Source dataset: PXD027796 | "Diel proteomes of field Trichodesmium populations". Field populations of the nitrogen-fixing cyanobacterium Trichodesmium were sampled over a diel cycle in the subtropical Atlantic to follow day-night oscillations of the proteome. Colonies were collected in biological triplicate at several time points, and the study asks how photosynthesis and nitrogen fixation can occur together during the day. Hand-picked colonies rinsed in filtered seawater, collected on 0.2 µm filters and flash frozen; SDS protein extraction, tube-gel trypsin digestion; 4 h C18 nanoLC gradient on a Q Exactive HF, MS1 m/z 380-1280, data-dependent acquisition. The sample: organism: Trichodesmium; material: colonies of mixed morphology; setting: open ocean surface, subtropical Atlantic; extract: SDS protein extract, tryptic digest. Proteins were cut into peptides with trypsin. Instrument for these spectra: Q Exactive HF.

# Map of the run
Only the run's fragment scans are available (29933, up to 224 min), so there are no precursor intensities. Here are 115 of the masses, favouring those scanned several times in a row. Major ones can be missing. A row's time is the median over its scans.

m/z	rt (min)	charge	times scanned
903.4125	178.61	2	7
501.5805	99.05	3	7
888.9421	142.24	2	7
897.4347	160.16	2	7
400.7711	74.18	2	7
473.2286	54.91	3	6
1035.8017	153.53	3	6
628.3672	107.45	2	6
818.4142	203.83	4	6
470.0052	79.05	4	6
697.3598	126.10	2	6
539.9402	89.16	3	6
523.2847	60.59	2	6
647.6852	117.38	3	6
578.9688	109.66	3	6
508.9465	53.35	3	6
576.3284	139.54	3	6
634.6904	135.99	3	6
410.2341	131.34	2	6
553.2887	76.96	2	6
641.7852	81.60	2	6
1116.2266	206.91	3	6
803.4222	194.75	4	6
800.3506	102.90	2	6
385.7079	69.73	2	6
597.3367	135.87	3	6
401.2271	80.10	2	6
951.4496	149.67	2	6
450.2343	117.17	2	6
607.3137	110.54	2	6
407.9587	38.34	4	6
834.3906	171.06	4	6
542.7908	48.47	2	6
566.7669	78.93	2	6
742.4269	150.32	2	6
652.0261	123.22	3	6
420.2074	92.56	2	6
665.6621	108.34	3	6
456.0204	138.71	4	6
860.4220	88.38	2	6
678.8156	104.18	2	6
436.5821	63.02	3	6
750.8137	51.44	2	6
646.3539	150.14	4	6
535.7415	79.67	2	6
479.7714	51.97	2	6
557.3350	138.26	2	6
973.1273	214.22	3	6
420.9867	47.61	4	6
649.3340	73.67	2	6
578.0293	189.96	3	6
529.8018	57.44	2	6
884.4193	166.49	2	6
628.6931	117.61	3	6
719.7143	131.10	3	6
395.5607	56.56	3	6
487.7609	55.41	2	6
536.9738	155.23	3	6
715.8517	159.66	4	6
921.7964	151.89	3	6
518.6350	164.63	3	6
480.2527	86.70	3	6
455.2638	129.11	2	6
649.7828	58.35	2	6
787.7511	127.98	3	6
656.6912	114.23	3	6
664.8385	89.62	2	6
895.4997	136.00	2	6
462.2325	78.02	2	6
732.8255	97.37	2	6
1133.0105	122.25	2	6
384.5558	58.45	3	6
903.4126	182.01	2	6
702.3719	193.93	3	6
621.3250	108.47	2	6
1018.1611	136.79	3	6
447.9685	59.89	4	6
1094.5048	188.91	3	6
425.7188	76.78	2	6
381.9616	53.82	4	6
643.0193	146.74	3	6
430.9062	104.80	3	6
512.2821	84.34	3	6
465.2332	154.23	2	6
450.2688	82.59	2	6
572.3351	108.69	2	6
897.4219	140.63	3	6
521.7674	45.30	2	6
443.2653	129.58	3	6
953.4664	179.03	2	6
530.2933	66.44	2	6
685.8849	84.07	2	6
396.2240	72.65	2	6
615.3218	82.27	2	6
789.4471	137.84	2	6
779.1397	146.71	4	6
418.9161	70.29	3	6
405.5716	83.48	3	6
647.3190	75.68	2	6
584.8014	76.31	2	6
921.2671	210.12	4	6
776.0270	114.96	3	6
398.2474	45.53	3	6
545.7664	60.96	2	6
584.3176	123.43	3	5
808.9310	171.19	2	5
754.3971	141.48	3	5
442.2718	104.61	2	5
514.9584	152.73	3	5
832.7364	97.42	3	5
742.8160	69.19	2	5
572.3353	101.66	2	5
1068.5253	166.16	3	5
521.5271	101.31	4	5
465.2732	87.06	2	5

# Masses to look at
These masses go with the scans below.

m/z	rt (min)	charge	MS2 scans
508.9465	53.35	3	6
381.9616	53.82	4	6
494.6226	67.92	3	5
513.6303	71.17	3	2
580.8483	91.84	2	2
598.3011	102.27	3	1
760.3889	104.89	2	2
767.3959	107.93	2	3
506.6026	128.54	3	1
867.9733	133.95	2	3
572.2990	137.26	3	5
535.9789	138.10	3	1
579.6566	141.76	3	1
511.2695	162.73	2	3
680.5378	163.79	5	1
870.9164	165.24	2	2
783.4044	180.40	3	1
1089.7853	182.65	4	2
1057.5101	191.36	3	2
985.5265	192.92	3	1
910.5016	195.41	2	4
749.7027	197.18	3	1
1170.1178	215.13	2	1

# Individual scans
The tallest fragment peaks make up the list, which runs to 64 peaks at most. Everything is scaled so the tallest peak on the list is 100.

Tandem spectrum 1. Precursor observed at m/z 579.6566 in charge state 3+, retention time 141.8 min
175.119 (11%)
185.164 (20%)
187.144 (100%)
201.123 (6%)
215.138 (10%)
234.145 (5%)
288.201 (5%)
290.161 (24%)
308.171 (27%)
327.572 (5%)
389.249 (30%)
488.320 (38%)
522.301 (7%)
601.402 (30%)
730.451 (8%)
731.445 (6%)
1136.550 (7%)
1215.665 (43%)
Candidate: none found

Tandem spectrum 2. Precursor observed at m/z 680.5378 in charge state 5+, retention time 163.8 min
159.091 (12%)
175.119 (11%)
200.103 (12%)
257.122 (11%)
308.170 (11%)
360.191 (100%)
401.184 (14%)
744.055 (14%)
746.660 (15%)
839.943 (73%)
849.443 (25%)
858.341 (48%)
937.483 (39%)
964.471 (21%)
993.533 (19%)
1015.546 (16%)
Candidate: VGPM[Oxidation]NNGDGLAQGWLGHPVFKDKDGEELFVR (confidence 0.60)
Assigned peaks: y1 (175.119) | y7 (849.443) | y8 (964.471) | y14^2+ (839.943) | y17^2+ (993.533) | b4 (401.184) | b9 (858.341) | int. AQ (200.103) | int. AQG (257.122) | int. LGH (308.170) | Imm-W (159.091)

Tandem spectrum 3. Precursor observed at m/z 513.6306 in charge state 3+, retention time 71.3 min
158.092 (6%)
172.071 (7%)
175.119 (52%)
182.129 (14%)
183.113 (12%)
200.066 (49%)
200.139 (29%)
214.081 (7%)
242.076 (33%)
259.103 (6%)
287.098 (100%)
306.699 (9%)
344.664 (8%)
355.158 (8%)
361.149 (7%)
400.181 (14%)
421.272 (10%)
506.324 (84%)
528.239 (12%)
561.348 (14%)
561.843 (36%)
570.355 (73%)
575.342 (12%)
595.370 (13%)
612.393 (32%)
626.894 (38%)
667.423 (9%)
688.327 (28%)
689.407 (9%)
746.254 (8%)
Candidate: [Carbamidomethyl]-DNIQGITKPAIRR (confidence 0.70); or D[Carbamidomethyl]NIQGITKPAIRR (confidence 0.05)
Localization is not certain.
Assigned peaks for the leading candidate: y1 (175.119) | y5 (612.393) | y5^2+ (306.699) | y7^2+ (421.272) | y9^2+ (506.324) | y10^2+ (570.355) | y11^2+ (626.894) | b2 (287.098) | b3 (400.181) | b4 (528.239) | y1-NH3 (158.092) | y5-NH3 (595.370) | y10-H2O^2+ (561.348) | y10-NH3^2+ (561.843) | a2 (259.103)

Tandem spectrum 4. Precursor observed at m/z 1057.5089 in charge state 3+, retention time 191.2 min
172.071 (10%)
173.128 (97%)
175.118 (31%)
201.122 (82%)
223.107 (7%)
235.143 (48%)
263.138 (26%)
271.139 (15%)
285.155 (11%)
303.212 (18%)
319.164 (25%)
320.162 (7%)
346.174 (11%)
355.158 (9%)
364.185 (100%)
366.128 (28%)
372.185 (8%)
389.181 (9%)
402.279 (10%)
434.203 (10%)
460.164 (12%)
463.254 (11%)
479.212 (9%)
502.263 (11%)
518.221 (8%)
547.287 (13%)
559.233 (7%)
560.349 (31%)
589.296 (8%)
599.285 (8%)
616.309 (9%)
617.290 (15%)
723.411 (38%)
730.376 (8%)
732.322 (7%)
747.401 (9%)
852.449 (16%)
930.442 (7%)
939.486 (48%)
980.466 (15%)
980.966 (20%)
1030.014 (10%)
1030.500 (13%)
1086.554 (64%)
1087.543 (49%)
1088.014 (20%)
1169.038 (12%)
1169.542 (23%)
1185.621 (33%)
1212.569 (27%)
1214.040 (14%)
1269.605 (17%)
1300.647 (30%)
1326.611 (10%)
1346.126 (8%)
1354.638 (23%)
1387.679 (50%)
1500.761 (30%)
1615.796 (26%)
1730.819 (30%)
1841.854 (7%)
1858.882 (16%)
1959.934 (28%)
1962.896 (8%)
Candidate: SIYVGNLSYDVTQ[Deamidated]DDLSEVFAEYGTVKR isolated at M+1 (confidence 0.45); or SIYVGN[Deamidated]LSYDVTQDDLSEVFAEYGTVKR isolated at M+1 (confidence 0.30); or SIYVGNLSYDVTQDDLSEVFAEYGTVKR isolated at M+2 (confidence 0.10)
A deamidated peptide is hard to tell from a heavier isotope of the unmodified one.
Assigned peaks for the leading candidate: y1 (175.118) | y2 (303.212) | y3 (402.279) | y5 (560.349) | y6 (723.411) | y7 (852.449) | b2 (201.122) | b3 (364.185) | b4 (463.254) | b7 (747.401) | b3-H2O (346.174) | b5-H2O (502.263) | b6-H2O (616.309) | b6-NH3 (617.290) | b7-NH3 (730.376) | b9-NH3 (980.466) | a2 (173.128) | int. VGN (271.139) | int. GNL (285.155) | int. YVG (320.162) | int. SYD (366.128) | int. GNLS (372.185) | int. YVGN (434.203) | int. LSYD (479.212)

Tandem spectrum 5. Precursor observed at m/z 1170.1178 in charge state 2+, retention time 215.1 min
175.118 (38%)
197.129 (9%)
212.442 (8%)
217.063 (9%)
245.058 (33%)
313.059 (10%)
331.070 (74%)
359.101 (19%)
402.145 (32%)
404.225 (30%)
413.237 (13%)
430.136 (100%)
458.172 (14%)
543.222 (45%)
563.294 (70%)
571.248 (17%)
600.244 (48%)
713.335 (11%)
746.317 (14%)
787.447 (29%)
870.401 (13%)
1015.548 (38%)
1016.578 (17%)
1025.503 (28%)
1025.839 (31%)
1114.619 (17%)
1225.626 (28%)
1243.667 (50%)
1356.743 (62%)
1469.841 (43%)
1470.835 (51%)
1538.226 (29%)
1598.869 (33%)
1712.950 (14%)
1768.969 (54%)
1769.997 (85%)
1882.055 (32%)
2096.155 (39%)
Candidate: M[Oxidation]D[Dehydrated]NVIGLEIIEVVEQAAIASAR (confidence 0.90)
Assigned peaks: y1 (175.118) | y4 (404.225) | y8 (787.447) | y10 (1015.548) | y11 (1114.619) | y12 (1243.667) | y13 (1356.743) | y14 (1469.841) | y15 (1598.869) | y17 (1768.969) | y18 (1882.055) | b2 (245.058) | b3 (359.101) | b4 (458.172) | b5 (571.248) | b8 (870.401) | b11 (1225.626) | a2 (217.063) | int. IGLE (413.237) | y14 isotope (1470.835)

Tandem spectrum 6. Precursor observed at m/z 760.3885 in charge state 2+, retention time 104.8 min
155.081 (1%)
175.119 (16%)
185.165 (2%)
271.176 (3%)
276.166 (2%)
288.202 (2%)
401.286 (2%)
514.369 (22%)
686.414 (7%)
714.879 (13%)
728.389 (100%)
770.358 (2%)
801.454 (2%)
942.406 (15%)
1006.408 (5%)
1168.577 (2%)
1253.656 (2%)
Candidate: M[Oxidation]AAC[Carbamidomethyl]LRDGDIILR (confidence 0.99)
Assigned peaks: y1 (175.119) | y2 (288.202) | y3 (401.286) | y4 (514.369) | y6 (686.414) | y7 (801.454) | b9 (1006.408) | y2-NH3 (271.176) | b2-CH4SO (155.081) | b7-CH4SO (770.358) | b9-CH4SO (942.406) | b11-CH4SO (1168.577) | precursor-CH4SO^2+ (728.389)

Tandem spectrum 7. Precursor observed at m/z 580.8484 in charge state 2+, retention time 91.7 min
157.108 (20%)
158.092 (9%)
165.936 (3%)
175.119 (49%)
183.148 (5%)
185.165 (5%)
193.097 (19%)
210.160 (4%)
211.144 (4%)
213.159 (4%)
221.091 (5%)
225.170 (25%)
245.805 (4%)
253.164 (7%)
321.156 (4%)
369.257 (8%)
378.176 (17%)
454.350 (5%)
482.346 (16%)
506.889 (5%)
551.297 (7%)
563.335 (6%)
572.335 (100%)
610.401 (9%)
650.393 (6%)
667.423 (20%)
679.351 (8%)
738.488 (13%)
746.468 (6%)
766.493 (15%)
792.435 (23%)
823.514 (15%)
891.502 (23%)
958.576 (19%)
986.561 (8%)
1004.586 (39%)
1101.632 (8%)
Candidate: RLVIQGVGYR (confidence 0.99)
Assigned peaks: y1 (175.119) | y5 (551.297) | y6 (679.351) | y7 (792.435) | y8 (891.502) | y9 (1004.586) | b3 (369.257) | b4 (482.346) | b5 (610.401) | b6 (667.423) | b7 (766.493) | b8 (823.514) | y1-H2O (157.108) | y1-NH3 (158.092) | y2-NH3 (321.156) | y3-NH3 (378.176) | b2-NH3 (253.164) | b6-NH3 (650.393) | a4 (454.350) | precursor-NH3^2+ (572.335) | int. LV-CO (185.165) | int. GY-CO (193.097) | int. LV (213.159) | int. GY (221.091)

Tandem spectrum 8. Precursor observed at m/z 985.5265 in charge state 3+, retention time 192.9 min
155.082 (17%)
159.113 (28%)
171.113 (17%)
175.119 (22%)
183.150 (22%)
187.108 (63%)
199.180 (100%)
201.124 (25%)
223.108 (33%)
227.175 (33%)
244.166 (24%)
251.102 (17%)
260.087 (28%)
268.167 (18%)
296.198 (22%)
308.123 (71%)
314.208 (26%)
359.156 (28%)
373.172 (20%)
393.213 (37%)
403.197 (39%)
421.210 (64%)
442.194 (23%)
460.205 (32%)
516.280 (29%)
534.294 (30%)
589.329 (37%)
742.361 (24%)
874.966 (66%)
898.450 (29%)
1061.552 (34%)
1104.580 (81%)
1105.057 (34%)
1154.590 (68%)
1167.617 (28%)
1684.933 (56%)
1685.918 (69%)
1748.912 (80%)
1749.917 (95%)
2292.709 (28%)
Candidate: LISYGIVSGDVTPIEEIGLVGVREM[Oxidation]YK isolated at M+1 (confidence 0.90)
Assigned peaks: y5 (742.361) | y6^2+ (421.210) | y7 (898.450) | y10 (1167.617) | y15 (1748.912) | y15^2+ (874.966) | b2 (227.175) | b3 (314.208) | b5 (534.294) | b11 (1104.580) | y3-CH4SO (393.213) | y15-CH4SO (1684.933) | b3-H2O (296.198) | b5-H2O (516.280) | a2 (199.180) | int. SGD (260.087) | int. SYG (308.123) | int. VSGD (359.156) | int. GDVT (373.172) | y15 isotope (1749.917)

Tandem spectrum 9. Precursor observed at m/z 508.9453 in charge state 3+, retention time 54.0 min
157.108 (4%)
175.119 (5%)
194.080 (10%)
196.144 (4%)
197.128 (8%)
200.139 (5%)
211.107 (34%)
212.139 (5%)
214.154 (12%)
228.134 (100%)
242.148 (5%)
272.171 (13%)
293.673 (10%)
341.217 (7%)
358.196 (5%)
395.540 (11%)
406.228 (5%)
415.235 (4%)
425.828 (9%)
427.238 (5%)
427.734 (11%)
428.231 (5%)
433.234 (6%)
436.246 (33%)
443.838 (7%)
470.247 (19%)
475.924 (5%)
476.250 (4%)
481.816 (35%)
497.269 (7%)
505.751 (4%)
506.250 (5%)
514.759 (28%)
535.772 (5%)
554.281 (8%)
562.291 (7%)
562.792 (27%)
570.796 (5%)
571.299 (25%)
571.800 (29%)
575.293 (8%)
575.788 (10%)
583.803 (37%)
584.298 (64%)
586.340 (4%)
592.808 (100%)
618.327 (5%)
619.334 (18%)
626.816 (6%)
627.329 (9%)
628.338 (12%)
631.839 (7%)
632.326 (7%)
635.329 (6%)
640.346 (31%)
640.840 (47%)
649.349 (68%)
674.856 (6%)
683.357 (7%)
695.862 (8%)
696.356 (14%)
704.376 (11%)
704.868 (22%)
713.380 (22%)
Candidate: VQLPTDRETGRPR (confidence 0.99)
Assigned peaks: y1 (175.119) | y2 (272.171) | y5 (586.340) | y5^2+ (293.673) | y6^2+ (358.196) | y7^2+ (436.246) | y10^2+ (592.808) | y10^3+ (395.540) | y11^2+ (649.349) | y11^3+ (433.234) | y12^2+ (713.380) | y12^3+ (475.924) | b2 (228.134) | b3 (341.217) | b8^2+ (470.247) | b11^2+ (627.329) | y1-H2O (157.108) | y7-H2O^2+ (427.238) | y7-NH3^2+ (427.734) | y9-NH3^2+ (535.772) | y10-H2O^2+ (583.803) | y10-NH3^2+ (584.298) | y11-H2O^2+ (640.346) | y11-NH3^2+ (640.840) | y12-H2O^2+ (704.376) | y12-NH3^2+ (704.868) | b2-NH3 (211.107) | b11-H2O^2+ (618.327) | a2 (200.139) | int. QL-CO (214.154) | int. QL (242.148)

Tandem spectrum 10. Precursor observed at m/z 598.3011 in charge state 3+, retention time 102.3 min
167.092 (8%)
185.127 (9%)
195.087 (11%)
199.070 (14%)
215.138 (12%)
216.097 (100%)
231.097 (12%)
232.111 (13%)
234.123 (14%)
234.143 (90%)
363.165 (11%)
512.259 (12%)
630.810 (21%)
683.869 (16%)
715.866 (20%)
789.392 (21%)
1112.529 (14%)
Candidate: TNFGIGHSIKEM[Oxidation]LDSK (confidence 0.90)
Assigned peaks: y2 (234.143) | y11^2+ (630.810) | y13^2+ (715.866) | y14^2+ (789.392) | b2 (216.097) | b3 (363.165) | y13-CH4SO^2+ (683.869) | b2-NH3 (199.070) | int. GH-CO (167.092) | int. GH (195.087)

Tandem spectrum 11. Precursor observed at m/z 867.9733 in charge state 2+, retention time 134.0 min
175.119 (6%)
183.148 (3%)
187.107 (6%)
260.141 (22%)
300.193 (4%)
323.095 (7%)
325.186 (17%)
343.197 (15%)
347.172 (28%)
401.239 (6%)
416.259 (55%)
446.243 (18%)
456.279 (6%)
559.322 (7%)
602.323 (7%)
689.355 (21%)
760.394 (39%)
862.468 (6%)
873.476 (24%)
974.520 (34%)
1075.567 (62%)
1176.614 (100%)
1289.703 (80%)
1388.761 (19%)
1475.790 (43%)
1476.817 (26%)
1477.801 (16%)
Candidate: MKSVLTTTIASAD[Methyl]LGGR (confidence 0.50); or MKSVLTTTIASADLGGR[Methyl] (confidence 0.25)
Localization is not certain.
Assigned peaks for the leading candidate: y1 (175.119) | y6 (602.323) | y7 (689.355) | y8 (760.394) | y9 (873.476) | y10 (974.520) | y11 (1075.567) | y12 (1176.614) | y13 (1289.703) | y14 (1388.761) | y15 (1475.790) | b2 (260.141) | b3 (347.172) | b4 (446.243) | b5 (559.322) | b8 (862.468) | int. SV (187.107) | int. SVL (300.193) | int. IASA (343.197) | int. SVLT (401.239)

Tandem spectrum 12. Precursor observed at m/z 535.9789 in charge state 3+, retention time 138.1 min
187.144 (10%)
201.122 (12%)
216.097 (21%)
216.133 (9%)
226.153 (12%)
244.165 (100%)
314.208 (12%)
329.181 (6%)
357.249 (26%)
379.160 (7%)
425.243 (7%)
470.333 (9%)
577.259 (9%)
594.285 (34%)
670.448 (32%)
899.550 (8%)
Candidate: SKTNYLTQSLLLPK (confidence 0.99)
Assigned peaks: y2 (244.165) | y3 (357.249) | y4 (470.333) | y6 (670.448) | y8 (899.550) | b2 (216.133) | b5 (594.285) | y2-H2O (226.153) | b5-NH3 (577.259) | int. SL (201.122) | int. TN (216.097) | int. SLL (314.208) | int. QSL (329.181) | int. TNY (379.160)

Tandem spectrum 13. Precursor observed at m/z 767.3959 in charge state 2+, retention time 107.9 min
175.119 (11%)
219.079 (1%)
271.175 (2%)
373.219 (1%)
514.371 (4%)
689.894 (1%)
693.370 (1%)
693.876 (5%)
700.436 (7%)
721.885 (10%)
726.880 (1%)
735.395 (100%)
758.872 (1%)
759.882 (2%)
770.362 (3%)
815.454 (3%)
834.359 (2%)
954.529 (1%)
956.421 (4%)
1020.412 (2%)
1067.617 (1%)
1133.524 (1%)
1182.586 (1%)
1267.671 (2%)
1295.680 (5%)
Candidate: no reliable match

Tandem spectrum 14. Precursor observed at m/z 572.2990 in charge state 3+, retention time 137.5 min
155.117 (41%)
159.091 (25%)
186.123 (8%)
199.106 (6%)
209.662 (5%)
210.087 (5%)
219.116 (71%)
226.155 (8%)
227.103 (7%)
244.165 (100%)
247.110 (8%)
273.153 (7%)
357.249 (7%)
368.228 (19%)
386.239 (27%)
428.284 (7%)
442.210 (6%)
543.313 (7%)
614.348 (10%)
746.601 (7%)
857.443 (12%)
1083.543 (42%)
Candidate: M[Oxidation]VSGKLPEGWADALPK (confidence 0.99)
Assigned peaks: y2 (244.165) | y3 (357.249) | y4 (428.284) | y5 (543.313) | y6 (614.348) | y8 (857.443) | y10 (1083.543) | b2 (247.110) | y2-H2O (226.155) | a2 (219.116) | int. GK (186.123) | int. PE-CO (199.106) | int. PE (227.103) | int. SGK (273.153) | int. SGKL (386.239) | Imm-W (159.091)

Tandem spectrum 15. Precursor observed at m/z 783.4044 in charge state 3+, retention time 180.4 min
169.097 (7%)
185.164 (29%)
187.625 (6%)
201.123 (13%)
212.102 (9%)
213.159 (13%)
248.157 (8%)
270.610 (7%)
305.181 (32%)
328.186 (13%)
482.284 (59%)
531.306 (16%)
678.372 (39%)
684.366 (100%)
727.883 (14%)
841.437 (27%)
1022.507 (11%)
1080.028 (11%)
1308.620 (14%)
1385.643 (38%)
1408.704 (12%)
Candidate: RFLNFYVNSEDIRFLEGTK (confidence 0.90)
Assigned peaks: y2 (248.157) | y3 (305.181) | y8^2+ (482.284) | y12 (1408.704) | b4 (531.306) | b5 (678.372) | b6 (841.437) | b11 (1385.643) | b16^2+ (1022.507)

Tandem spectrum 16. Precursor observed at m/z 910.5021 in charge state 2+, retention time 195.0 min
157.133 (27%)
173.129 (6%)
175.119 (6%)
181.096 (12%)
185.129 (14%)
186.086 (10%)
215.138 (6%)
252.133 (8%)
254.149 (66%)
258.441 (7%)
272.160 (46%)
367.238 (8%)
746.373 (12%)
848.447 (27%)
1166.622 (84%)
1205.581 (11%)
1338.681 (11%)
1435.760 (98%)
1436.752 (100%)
Candidate: ALSLPTAPYVEALTFAR (confidence 0.85)
Assigned peaks: y1 (175.119) | y10 (1166.622) | y13 (1435.760) | b2 (185.129) | b3 (272.160) | b3-H2O (254.149) | b4-H2O (367.238) | a2 (157.133) | int. LT (215.138) | y13 isotope (1436.752)

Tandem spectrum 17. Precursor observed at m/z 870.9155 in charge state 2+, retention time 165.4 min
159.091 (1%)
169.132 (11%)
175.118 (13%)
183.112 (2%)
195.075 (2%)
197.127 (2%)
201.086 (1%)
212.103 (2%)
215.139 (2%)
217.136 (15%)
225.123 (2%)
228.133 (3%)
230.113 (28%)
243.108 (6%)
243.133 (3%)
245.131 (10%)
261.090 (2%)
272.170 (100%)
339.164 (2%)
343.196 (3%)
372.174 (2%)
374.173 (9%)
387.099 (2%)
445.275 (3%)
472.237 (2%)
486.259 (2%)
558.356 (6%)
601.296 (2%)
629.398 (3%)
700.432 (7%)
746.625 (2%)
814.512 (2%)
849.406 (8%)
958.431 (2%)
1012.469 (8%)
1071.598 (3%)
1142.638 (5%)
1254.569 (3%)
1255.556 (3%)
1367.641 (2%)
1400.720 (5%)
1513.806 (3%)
Candidate: LMELNQYTFDVDPR (confidence 0.99)
Assigned peaks: y1 (175.118) | y2 (272.170) | y4 (486.259) | y7 (849.406) | y8 (1012.469) | y10 (1254.569) | y11 (1367.641) | b2 (245.131) | b3 (374.173) | b5 (601.296) | b10 (1255.556) | a2 (217.136) | int. EL-CO (215.139) | int. EL-H2O (225.123) | int. LN (228.133) | int. NQ (243.108) | int. EL (243.133) | int. ME (261.090)

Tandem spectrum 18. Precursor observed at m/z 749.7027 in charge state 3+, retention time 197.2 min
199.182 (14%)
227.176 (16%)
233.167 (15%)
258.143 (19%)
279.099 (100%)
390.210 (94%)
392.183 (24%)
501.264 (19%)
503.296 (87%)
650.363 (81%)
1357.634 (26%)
Candidate: YDLISGLKDSFENDFIASGR (confidence 0.90)
Assigned peaks: y4 (390.210) | y5 (503.296) | y6 (650.363) | b2 (279.099) | b3 (392.183) | int. LI-CO (199.182) | int. LI (227.176) | int. ISG (258.143)

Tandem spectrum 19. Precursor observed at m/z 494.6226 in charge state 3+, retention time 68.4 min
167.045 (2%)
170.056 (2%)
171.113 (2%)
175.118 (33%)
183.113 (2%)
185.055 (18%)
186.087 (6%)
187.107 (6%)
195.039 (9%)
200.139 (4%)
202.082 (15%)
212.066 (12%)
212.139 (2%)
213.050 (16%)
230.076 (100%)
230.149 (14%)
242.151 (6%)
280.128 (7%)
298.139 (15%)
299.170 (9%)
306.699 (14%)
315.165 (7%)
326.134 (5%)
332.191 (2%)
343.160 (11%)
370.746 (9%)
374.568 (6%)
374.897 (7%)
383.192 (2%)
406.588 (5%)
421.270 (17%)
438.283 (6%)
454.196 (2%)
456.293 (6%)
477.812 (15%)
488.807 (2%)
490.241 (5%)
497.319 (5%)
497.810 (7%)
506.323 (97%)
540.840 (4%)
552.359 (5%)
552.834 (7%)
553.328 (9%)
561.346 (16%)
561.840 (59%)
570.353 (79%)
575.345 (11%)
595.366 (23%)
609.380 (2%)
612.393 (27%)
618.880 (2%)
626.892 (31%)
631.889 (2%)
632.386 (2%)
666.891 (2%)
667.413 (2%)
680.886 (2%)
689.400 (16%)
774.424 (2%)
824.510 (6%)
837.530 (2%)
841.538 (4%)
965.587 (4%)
Candidate: DNIQGITKPAIRR (confidence 0.99)
Assigned peaks: y1 (175.118) | y5 (612.393) | y5^2+ (306.699) | y6^2+ (370.746) | y7 (841.538) | y7^2+ (421.270) | y8^2+ (477.812) | y9^2+ (506.323) | y10^2+ (570.353) | y11^2+ (626.892) | b2 (230.076) | b3 (343.160) | y5-NH3 (595.366) | y7-NH3 (824.510) | y9-H2O^2+ (497.319) | y9-NH3^2+ (497.810) | y10-H2O^2+ (561.346) | y10-NH3^2+ (561.840) | b2-H2O (212.066) | b2-NH3 (213.050) | b3-NH3 (326.134) | b4-NH3 (454.196) | a2 (202.082) | a3 (315.165) | int. GI (171.113) | int. QG (186.087) | int. TK-H2O (212.139) | int. TK (230.149) | int. IQ (242.151) | int. IQG (299.170) | int. PAIR (438.283)

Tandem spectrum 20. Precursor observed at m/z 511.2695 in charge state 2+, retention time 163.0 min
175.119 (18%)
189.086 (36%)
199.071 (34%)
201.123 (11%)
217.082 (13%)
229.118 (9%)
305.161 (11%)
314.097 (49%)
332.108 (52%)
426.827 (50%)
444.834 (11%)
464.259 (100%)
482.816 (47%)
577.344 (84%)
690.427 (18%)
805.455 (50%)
Candidate: DTDLLAAFR (confidence 0.70); or DTDILAAFR (confidence 0.30)
The I/L forms fit the peaks equally well.
Assigned peaks for the leading candidate: y1 (175.119) | y4 (464.259) | y5 (577.344) | y6 (690.427) | y7 (805.455) | b2 (217.082) | b3 (332.108) | y2-NH3 (305.161) | b2-H2O (199.071) | b3-H2O (314.097) | a2 (189.086) | int. DL-CO (201.123) | int. DL (229.118)

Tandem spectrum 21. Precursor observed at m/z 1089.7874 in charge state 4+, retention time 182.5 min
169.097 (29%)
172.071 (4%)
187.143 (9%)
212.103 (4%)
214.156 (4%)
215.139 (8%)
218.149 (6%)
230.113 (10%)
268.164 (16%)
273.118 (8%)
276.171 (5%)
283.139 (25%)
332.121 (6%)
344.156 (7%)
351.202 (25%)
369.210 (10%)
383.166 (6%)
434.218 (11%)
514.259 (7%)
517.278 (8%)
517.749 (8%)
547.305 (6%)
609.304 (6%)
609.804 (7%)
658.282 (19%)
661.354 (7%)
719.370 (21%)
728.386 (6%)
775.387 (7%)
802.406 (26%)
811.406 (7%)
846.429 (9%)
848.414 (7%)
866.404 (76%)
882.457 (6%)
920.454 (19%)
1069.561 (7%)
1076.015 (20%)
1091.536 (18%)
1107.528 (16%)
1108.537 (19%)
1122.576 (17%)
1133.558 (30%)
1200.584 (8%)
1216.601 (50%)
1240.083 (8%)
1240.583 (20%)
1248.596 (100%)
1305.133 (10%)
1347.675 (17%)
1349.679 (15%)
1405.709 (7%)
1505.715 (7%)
Candidate: DSFKQLM[Oxidation]PAVTIGNTQIPANPYDARQM[Oxidation]VDYLANNLSEAK (confidence 0.90)
Assigned peaks: y2 (218.149) | y4 (434.218) | y5 (547.305) | y6 (661.354) | y7 (775.387) | y8 (846.429) | y10 (1122.576) | y19^2+ (1107.528) | y22^2+ (1248.596) | y23^2+ (1305.133) | b6 (719.370) | b7 (866.404) | b9^2+ (517.749) | b10 (1133.558) | b12 (1347.675) | y22-NH3^2+ (1240.083) | b3-H2O (332.121) | b7-CH4SO (802.406) | b10-CH4SO (1069.561) | b11-H2O (1216.601) | b11-NH3^2+ (609.304) | int. PA (169.097) | int. GN (172.071) | int. TI-CO (187.143) | int. NP (212.103) | int. TI (215.139) | int. TQ (230.113) | int. PAV (268.164) | int. GNT (273.118) | int. FK (276.171) | int. PAN (283.139) | int. NTQ (344.156) | int. PAVT (369.210) | int. KQLM[Oxidation] (517.278) | int. PANPYD (658.282) | b11-NH3^2+ isotope (609.804) | y22-NH3^2+ isotope (1240.583)

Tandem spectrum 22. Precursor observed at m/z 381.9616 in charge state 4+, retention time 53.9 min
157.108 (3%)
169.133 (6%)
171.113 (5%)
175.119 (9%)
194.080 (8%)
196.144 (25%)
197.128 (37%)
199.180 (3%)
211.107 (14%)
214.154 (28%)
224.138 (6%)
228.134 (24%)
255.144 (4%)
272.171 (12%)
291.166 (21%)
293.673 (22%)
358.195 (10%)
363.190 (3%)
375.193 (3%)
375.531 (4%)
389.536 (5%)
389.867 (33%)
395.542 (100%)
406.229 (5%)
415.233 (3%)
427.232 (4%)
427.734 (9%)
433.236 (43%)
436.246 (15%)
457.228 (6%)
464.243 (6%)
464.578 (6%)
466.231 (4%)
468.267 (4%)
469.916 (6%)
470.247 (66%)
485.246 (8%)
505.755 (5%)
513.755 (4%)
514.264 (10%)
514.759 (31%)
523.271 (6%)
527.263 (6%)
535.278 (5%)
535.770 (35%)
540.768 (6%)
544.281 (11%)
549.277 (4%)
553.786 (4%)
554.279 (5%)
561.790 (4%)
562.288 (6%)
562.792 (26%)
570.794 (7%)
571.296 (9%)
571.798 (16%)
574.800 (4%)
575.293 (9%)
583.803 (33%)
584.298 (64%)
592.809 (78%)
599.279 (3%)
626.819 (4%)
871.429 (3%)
The same neutral mass as scan 9, at another charge and at about the same time. Recurring here: that scan's y1, y2, y5^2+, y6^2+, y7^2+, y10^2+, y10^3+ and y11^3+.
Candidate: VQLPTDRETGRPR (confidence 0.99)
Assigned peaks: y1 (175.119) | y2 (272.171) | y5^2+ (293.673) | y6^2+ (358.195) | y7^2+ (436.246) | y7^3+ (291.166) | y9^2+ (544.281) | y9^3+ (363.190) | y10^2+ (592.809) | y10^3+ (395.542) | y11^3+ (433.236) | b2 (228.134) | b8^2+ (470.247) | b10^2+ (549.277) | y1-H2O (157.108) | y2-NH3 (255.144) | y4-NH3 (468.267) | y7-NH3^2+ (427.734) | y8-NH3^2+ (485.246) | y9-H2O^2+ (535.278) | y9-NH3^2+ (535.770) | y10-H2O^2+ (583.803) | y10-NH3^2+ (584.298) | b2-NH3 (211.107) | b10-NH3^2+ (540.768) | int. PTDRE (599.279)

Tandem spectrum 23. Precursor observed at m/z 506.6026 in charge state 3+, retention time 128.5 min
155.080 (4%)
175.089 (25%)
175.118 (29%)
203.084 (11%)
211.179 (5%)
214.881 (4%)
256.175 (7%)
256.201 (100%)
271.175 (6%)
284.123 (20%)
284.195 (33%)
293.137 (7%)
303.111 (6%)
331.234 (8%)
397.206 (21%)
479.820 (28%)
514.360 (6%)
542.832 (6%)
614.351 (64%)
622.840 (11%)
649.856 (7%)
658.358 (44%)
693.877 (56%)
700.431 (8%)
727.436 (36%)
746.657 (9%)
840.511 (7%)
Candidate: no peptide assigned

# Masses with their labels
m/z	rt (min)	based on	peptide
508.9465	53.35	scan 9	VQLPTDRETGRPR
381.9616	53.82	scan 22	VQLPTDRETGRPR
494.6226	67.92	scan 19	DNIQGITKPAIRR
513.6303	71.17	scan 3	[Carbamidomethyl]-DNIQGITKPAIRR (uncertain)
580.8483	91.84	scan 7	RLVIQGVGYR
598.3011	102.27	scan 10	TNFGIGHSIKEM[Oxidation]LDSK
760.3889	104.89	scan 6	M[Oxidation]AAC[Carbamidomethyl]LRDGDIILR
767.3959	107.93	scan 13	unknown
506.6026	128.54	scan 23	unknown
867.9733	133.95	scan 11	MKSVLTTTIASAD[Methyl]LGGR (uncertain)
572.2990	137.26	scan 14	M[Oxidation]VSGKLPEGWADALPK
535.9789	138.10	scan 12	SKTNYLTQSLLLPK
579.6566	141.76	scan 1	unknown
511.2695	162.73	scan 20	DTDLLAAFR (I or L uncertain)
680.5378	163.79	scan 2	VGPM[Oxidation]NNGDGLAQGWLGHPVFKDKDGEELFVR (uncertain)
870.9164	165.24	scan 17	LMELNQYTFDVDPR
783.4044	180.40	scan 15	RFLNFYVNSEDIRFLEGTK
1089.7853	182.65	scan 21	DSFKQLM[Oxidation]PAVTIGNTQIPANPYDARQM[Oxidation]VDYLANNLSEAK
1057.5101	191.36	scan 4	SIYVGNLSYDVTQ[Deamidated]DDLSEVFAEYGTVKR isolated at M+1 (uncertain)
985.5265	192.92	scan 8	LISYGIVSGDVTPIEEIGLVGVREM[Oxidation]YK isolated at M+1
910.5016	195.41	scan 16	ALSLPTAPYVEALTFAR
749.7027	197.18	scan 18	YDLISGLKDSFENDFIASGR
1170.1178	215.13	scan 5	M[Oxidation]D[Dehydrated]NVIGLEIIEVVEQAAIASAR